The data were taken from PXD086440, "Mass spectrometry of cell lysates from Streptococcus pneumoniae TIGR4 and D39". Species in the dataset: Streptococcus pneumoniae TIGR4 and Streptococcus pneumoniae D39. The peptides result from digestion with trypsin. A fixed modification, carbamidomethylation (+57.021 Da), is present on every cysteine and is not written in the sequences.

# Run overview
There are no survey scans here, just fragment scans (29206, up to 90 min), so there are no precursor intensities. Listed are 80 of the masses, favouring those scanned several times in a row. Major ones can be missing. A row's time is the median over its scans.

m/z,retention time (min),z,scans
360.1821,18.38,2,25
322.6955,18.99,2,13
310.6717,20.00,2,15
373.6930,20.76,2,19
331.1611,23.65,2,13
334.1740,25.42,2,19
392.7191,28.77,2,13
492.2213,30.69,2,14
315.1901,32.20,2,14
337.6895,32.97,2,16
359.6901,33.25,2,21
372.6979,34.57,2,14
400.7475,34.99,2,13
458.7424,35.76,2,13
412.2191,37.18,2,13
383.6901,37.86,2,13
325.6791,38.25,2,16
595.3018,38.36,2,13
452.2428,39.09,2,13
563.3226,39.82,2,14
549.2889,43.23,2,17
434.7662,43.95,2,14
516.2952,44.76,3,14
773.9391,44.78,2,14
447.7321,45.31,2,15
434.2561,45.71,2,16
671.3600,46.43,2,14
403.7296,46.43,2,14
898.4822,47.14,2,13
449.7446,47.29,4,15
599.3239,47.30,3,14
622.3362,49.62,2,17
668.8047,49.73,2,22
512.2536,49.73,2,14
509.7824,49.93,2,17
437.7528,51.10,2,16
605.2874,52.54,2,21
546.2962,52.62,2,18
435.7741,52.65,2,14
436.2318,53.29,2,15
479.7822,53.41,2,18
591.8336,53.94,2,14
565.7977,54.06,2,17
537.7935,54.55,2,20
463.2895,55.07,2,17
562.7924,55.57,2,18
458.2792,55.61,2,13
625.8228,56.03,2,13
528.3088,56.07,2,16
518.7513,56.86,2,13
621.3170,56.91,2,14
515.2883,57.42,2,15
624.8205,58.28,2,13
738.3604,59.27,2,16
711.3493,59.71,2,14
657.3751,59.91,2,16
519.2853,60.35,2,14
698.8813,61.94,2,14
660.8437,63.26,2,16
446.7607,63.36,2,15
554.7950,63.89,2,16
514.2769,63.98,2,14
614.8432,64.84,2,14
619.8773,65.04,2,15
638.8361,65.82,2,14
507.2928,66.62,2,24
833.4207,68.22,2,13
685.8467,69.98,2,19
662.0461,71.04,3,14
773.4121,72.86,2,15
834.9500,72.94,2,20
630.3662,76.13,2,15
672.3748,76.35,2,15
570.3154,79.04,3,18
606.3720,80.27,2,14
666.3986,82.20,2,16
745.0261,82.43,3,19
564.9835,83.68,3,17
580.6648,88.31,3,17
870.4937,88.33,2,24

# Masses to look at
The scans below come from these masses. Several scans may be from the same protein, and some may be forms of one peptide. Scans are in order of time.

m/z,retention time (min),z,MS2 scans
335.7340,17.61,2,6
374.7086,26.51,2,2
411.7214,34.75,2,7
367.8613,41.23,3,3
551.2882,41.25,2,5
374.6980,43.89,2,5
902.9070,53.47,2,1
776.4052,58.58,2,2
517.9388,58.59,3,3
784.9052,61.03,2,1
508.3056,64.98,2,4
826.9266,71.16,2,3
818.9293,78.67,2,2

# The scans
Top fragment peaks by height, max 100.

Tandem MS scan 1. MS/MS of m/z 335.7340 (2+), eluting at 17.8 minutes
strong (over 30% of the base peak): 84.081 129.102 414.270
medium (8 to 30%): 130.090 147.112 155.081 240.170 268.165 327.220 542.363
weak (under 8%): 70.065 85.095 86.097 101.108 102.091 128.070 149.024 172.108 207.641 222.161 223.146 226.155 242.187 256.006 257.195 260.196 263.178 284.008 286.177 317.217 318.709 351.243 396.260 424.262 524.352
Annotated peaks: no assignments
Potential peptides: unknown

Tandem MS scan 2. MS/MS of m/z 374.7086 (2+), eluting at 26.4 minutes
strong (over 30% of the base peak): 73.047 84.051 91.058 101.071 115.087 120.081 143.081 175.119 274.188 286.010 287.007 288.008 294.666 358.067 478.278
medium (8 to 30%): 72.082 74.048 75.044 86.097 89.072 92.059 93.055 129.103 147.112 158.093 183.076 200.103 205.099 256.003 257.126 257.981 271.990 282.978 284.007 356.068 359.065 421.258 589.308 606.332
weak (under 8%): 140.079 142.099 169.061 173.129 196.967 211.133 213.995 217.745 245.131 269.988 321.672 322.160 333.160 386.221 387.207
Annotated peaks: 175.119 y1+ +R | 274.188 y2+ +V | 421.258 y3+ +F | 478.278 y4+ +G | 606.332 y5+ +Q | 143.081 b2+ +AA | 158.093 y1-NH3+ | 589.308 y5-NH3+ | 115.087 a2+ | 257.126 int AQG | 72.082 immonium V | 101.071 immonium Q | 120.081 immonium F
Potential peptides:
* AAQGFVR (confident, 99%)
Protein: Glycine--tRNA ligase beta subunit (glyS, Q04JM8)

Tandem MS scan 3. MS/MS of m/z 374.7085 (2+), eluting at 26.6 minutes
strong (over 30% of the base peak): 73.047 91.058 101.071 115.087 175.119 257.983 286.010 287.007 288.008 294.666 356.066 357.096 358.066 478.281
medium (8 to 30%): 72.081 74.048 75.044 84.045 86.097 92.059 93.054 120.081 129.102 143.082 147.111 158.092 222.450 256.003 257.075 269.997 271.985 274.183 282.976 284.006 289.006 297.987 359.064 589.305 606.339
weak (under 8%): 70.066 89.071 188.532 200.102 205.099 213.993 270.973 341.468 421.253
The same precursor as scan 2 and at about the same time. Shared peaks include that scan's b2+, y1+, y2+, y3+, y4+ and y5+.
Annotated peaks: 175.119 y1+ +R | 274.183 y2+ +V | 421.253 y3+ +F | 478.281 y4+ +G | 606.339 y5+ +Q | 143.082 b2+ +AA | 158.092 y1-NH3+ | 589.305 y5-NH3+ | 115.087 a2+ | 72.081 immonium V | 84.045 immonium Q-NH3 | 101.071 immonium Q | 120.081 immonium F
Potential peptides:
* AAQGFVR (confident, 98%)
Protein: Glycine--tRNA ligase beta subunit (glyS, Q04JM8)

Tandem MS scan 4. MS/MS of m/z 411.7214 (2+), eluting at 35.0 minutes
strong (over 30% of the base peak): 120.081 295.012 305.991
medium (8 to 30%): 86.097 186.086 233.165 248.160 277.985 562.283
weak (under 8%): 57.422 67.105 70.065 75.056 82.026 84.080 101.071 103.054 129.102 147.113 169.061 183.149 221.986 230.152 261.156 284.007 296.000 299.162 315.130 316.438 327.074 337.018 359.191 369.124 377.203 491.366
Annotated peaks: 147.113 y1+ +K | 248.160 y2+ +T | 377.203 y3+ +E | 562.283 y5+ +GQ | 129.102 y1-H2O+ | 230.152 y2-H2O+ | 359.191 y3-H2O+ | 233.165 a2+ | 186.086 int GQ | 315.130 int GQE | 84.080 immonium K-NH3 | 86.097 immonium L/I | 101.071 immonium Q | 120.081 immonium F
Potential peptides:
* FLGQETK (fairly confident, 95%)
Protein: a variant or close relative of Glycine--tRNA ligase beta subunit (glyS, Q04JM8)

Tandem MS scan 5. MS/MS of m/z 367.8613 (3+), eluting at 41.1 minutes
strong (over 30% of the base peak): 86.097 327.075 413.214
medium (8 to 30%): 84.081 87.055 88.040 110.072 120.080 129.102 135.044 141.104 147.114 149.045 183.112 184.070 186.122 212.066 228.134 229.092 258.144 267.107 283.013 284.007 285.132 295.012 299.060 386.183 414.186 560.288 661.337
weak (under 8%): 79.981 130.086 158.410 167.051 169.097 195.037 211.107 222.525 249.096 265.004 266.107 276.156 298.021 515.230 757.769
Annotated peaks: 147.114 y1+ +K | 276.156 y2+ +E | 413.214 y3+ +H | 560.288 y4+ +F | 661.337 y5+ +T | 228.134 b2+ +LN | 129.102 y1-H2O+ | 130.086 y1-NH3+ | 258.144 y2-H2O+ | 211.107 b2-NH3+ | 229.092 int NN | 267.107 int HE | 386.183 int TFH | 515.230 int TFHE | 84.081 immonium K-NH3 | 86.097 immonium L/I | 87.055 immonium N | 110.072 immonium H | 120.080 immonium F
Potential peptides:
* LNNVTFHEK (confident, 99%)
Protein: Glycine--tRNA ligase beta subunit (glyS, Q04JM8)

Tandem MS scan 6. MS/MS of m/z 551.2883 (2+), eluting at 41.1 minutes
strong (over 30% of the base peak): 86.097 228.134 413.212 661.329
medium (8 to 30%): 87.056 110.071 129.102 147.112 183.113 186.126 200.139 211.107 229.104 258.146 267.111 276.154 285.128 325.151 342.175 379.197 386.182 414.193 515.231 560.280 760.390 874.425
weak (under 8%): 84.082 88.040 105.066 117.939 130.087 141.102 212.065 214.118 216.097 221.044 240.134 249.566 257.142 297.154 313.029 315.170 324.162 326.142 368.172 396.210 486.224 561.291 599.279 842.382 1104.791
The same neutral mass as scan 5, in a different charge state and at about the same time. Shared peaks include that scan's b2+, y1+, y2+, y3+, y4+ and y5+.
Annotated peaks: 147.112 y1+ +K | 276.154 y2+ +E | 413.212 y3+ +H | 560.280 y4+ +F | 661.329 y5+ +T | 760.390 y6+ +V | 228.134 b2+ +LN | 342.175 b3+ +N | 129.102 y1-H2O+ | 130.087 y1-NH3+ | 258.146 y2-H2O+ | 211.107 b2-NH3+ | 324.162 b3-H2O+ | 325.151 b3-NH3+ | 200.139 a2+ | 214.118 int NV | 368.172 int TFH-H2O | 386.182 int TFH | 84.082 immonium K-NH3 | 86.097 immonium L/I | 87.056 immonium N | 110.071 immonium H
Potential peptides:
* LNNVTFHEK (confident, 99%)
Protein: Glycine--tRNA ligase beta subunit (glyS, Q04JM8)

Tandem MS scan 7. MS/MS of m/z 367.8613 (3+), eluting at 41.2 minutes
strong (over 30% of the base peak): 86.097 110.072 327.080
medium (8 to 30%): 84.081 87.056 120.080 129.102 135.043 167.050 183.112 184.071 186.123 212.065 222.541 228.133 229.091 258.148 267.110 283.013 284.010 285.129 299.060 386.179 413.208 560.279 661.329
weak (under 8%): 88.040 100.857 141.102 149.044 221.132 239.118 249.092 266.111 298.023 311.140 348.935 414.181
The same precursor as scan 5 and at about the same time. Shared peaks include that scan's b2+, y3+, y4+ and y5+.
Annotated peaks: 413.208 y3+ +HEK | 560.279 y4+ +F | 661.329 y5+ +T | 228.133 b2+ +LN | 129.102 y1-H2O+ | 258.148 y2-H2O+ | 386.179 int TFH | 84.081 immonium K-NH3 | 86.097 immonium L/I | 87.056 immonium N | 110.072 immonium H | 120.080 immonium F
Potential peptides:
* LNNVTFHEK (confident, 98%)
Protein: Glycine--tRNA ligase beta subunit (glyS, Q04JM8)

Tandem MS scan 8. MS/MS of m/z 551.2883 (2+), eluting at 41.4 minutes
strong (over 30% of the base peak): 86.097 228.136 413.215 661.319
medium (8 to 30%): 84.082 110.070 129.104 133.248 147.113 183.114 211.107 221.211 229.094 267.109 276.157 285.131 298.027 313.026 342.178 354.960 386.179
The same precursor as scan 6 and at about the same time. Shared peaks include that scan's b2+, b3+, y1+, y2+, y3+ and y5+.
Annotated peaks: 147.113 y1+ +K | 276.157 y2+ +E | 413.215 y3+ +H | 661.319 y5+ +TF | 228.136 b2+ +LN | 342.178 b3+ +N | 129.104 y1-H2O+ | 211.107 b2-NH3+ | 229.094 int NN | 267.109 int HE | 84.082 immonium K-NH3 | 86.097 immonium L/I | 110.070 immonium H
Potential peptides:
* LNNVTFHEK (confident, 99%)
Protein: Glycine--tRNA ligase beta subunit (glyS, Q04JM8)

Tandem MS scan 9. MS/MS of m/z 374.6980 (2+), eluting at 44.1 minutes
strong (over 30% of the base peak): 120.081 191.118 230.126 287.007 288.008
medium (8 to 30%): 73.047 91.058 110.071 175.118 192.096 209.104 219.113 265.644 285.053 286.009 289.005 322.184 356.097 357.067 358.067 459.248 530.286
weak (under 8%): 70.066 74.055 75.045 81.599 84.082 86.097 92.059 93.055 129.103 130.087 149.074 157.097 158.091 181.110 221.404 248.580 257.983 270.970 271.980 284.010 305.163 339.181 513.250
Annotated peaks: no assignments
Potential peptides: unidentified

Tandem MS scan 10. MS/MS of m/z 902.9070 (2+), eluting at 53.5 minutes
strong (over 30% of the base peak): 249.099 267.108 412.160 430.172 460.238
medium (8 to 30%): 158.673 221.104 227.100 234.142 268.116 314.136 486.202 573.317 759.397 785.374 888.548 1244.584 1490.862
Annotated peaks: 234.142 y2+ +SK | 460.238 y4+ +PE | 573.317 y5+ +L | 759.397 y7+ +GE | 1244.584 y12+ | 267.108 b2+ +EH | 430.172 b3+ +Y | 249.099 b2-H2O+ | 412.160 b3-H2O+ | 227.100 int PE
Potential peptides:
* EHYMPTSAEGELPESK (fairly confident, 90%)
Protein: Glycine--tRNA ligase beta subunit (glyS, Q04JM8)

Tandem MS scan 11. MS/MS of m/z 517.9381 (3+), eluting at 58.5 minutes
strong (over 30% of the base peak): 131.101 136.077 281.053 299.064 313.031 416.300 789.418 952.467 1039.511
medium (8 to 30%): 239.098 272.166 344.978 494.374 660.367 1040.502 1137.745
Annotated peaks: 416.300 y3+ +LRK | 660.367 y5+ +ED | 789.418 y6+ +E | 952.467 y7+ +Y | 1039.511 y8+ +S | 136.077 immonium Y
Potential peptides:
* IQSALSYEEDLRK (fairly confident, 90%)
Protein: Glycine--tRNA ligase beta subunit (glyS, Q04JM8)

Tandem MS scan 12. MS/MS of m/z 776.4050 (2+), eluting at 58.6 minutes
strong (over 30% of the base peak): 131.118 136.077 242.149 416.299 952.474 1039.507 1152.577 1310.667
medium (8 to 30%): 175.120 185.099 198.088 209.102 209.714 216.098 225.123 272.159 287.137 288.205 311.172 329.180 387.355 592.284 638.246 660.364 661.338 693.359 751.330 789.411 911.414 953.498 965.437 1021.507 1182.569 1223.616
The same neutral mass as scan 11, at another charge and at about the same time. The peaks in common include scan 11's y3+, y5+, y6+, y7+ and y8+.
Annotated peaks: 416.299 y3+ +LRK | 660.364 y5+ +ED | 789.411 y6+ +E | 952.474 y7+ +Y | 1039.507 y8+ +S | 1152.577 y9+ +L | 1223.616 y10+ +A | 1310.667 y11+ +S | 242.149 b2+ +IQ | 329.180 b3+ +S | 1021.507 y8-H2O+ | 225.123 b2-NH3+ | 311.172 b3-H2O+ | 198.088 int QS-H2O | 216.098 int QS | 272.159 int SAL | 287.137 int QSA | 136.077 immonium Y
Potential peptides:
* IQSALSYEEDLRK (confident, 99%)
Protein: Glycine--tRNA ligase beta subunit (glyS, Q04JM8)

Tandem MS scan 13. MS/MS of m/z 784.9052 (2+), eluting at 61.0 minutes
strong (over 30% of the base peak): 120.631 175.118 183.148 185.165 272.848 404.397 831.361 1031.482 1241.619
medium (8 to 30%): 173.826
Annotated peaks: 175.118 y1+ +R | 831.361 y7+ | 1031.482 y9+ +SI | 1241.619 y11+ +PL | 185.165 a2+
Potential peptides:
* VIDPLSINQQGNDR (fairly confident, 90%)
Protein: Peptide methionine sulfoxide reductase MsrA/MsrB 1 (msrAB1, P0A3Q9)

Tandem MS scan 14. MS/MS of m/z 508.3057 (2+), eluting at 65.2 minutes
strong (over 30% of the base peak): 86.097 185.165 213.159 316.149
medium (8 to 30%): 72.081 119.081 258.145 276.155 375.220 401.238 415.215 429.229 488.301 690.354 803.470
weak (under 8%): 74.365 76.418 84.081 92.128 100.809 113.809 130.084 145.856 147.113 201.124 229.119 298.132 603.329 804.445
Annotated peaks: 147.113 y1+ +K | 276.155 y2+ +E | 375.220 y3+ +V | 488.301 y4+ +L | 603.329 y5+ +D | 690.354 y6+ +S | 213.159 b2+ +LV | 130.084 y1-NH3+ | 258.145 y2-H2O+ | 185.165 a2+ | 316.149 int ISD | 415.215 int VISD | 429.229 int ISDL | 72.081 immonium V | 84.081 immonium K-NH3 | 86.097 immonium L/I
Potential peptides:
* LVISDLVEK (confident, 99%)
Protein: Glycine--tRNA ligase beta subunit (glyS, Q04JM8)

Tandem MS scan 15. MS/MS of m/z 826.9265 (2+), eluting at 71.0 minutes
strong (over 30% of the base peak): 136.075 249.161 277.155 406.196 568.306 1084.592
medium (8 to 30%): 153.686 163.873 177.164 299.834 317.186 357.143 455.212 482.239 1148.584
Annotated peaks: 1148.584 y10+ | 277.155 b2+ +YL | 406.196 b3+ +E | 1084.592 y10-CH4SO+ | 249.161 a2+ | 455.212 int EVPE | 136.075 immonium Y
Potential peptides:
* YLEVPEEVLVTSM[Oxidation]K (tentative, 60%)
* something else (tentative, 40%)
Protein: Glycine--tRNA ligase beta subunit (glyS, Q04JM8), if the peptide is right

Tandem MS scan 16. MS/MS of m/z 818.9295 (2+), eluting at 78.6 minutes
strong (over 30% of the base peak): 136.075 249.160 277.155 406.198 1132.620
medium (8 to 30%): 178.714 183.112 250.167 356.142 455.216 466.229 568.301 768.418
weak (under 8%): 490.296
Annotated peaks: 466.229 y4+ | 277.155 b2+ +YL | 406.198 b3+ +E | 249.160 a2+ | 356.142 int PEE | 455.216 int EVPE | 568.301 int PEEVL | 136.075 immonium Y
Potential peptides:
* YLEVPEEVLVTSMK (tentative, 60%)
* something else (tentative, 40%)
Protein: Glycine--tRNA ligase beta subunit (glyS, Q04JM8), if the peptide is right

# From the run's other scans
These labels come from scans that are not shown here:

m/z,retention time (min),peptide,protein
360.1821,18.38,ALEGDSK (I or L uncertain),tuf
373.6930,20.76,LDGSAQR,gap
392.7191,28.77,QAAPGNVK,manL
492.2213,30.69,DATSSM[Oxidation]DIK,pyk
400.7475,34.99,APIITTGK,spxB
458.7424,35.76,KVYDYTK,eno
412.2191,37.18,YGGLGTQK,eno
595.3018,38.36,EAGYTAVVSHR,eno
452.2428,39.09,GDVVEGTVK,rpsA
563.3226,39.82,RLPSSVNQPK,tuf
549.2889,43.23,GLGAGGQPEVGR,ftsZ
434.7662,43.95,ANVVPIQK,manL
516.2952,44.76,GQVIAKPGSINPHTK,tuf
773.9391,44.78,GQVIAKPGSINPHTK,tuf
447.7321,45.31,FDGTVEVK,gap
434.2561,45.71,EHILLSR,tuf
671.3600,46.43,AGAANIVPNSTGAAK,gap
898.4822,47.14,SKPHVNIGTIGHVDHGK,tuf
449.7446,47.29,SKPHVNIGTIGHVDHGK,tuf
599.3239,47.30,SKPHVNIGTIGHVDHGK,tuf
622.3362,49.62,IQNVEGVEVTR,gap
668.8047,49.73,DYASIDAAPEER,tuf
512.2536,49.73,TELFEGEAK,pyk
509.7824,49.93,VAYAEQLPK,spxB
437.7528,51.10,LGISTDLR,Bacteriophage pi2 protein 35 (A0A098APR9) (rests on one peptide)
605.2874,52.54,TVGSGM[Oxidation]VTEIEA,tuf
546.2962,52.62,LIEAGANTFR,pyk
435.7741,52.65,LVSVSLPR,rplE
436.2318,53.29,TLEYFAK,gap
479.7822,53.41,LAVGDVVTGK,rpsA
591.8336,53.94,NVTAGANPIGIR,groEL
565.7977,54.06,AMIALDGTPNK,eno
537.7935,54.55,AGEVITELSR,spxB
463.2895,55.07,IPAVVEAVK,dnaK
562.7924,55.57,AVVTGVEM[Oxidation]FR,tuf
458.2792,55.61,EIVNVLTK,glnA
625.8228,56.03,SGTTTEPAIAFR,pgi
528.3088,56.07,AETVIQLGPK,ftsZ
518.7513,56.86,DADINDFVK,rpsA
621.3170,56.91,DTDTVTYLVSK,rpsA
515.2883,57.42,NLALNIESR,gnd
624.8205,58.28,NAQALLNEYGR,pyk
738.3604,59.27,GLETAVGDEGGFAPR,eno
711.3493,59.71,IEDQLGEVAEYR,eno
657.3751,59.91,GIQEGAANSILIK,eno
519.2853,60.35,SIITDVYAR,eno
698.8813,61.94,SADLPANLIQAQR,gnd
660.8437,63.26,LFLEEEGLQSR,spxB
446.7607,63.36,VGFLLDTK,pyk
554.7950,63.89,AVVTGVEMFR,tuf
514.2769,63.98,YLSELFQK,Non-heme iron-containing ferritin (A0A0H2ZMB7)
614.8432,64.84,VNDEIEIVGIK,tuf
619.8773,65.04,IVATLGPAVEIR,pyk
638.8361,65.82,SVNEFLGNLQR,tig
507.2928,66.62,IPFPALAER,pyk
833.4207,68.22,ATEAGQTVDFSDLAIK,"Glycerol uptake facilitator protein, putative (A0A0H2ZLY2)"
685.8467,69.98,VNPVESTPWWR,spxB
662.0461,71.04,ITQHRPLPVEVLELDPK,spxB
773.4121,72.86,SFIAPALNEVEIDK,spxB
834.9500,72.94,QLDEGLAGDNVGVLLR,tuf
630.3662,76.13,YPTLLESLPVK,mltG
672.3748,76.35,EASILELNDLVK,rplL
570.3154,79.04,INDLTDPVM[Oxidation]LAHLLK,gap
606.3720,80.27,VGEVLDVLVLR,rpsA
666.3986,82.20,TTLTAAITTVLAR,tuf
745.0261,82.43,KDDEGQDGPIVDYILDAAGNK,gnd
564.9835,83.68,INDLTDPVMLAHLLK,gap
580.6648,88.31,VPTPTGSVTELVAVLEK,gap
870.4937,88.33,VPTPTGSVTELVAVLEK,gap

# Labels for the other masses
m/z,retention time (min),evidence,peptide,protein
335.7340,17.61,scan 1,unassigned,-
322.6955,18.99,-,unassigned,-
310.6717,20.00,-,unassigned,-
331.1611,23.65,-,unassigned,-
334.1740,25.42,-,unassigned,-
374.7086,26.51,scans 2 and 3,AAQGFVR,glyS
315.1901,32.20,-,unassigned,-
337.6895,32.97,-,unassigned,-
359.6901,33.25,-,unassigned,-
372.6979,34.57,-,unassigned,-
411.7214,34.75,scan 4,FLGQETK,a variant or close relative of glyS
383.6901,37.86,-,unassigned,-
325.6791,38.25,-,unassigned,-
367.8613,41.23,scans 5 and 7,LNNVTFHEK,glyS
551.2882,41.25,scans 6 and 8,LNNVTFHEK,glyS
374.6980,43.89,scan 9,unassigned,-
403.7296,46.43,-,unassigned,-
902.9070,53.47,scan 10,EHYMPTSAEGELPESK,glyS
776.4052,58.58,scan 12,IQSALSYEEDLRK,glyS
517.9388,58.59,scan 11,IQSALSYEEDLRK,glyS
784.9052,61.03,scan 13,VIDPLSINQQGNDR,msrAB1
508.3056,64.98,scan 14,LVISDLVEK,glyS
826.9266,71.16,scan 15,YLEVPEEVLVTSM[Oxidation]K (uncertain),"glyS, if the peptide is right"
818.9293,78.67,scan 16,YLEVPEEVLVTSMK (uncertain),"glyS, if the peptide is right"

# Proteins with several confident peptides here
- Scans 2, 3, 4, 5, 6, 7, 8, 10, 11, 12 and 14: 6 peptides of Glycine--tRNA ligase beta subunit (glyS, Q04JM8) or of its close relatives. Scans 15 and 16 may belong here too.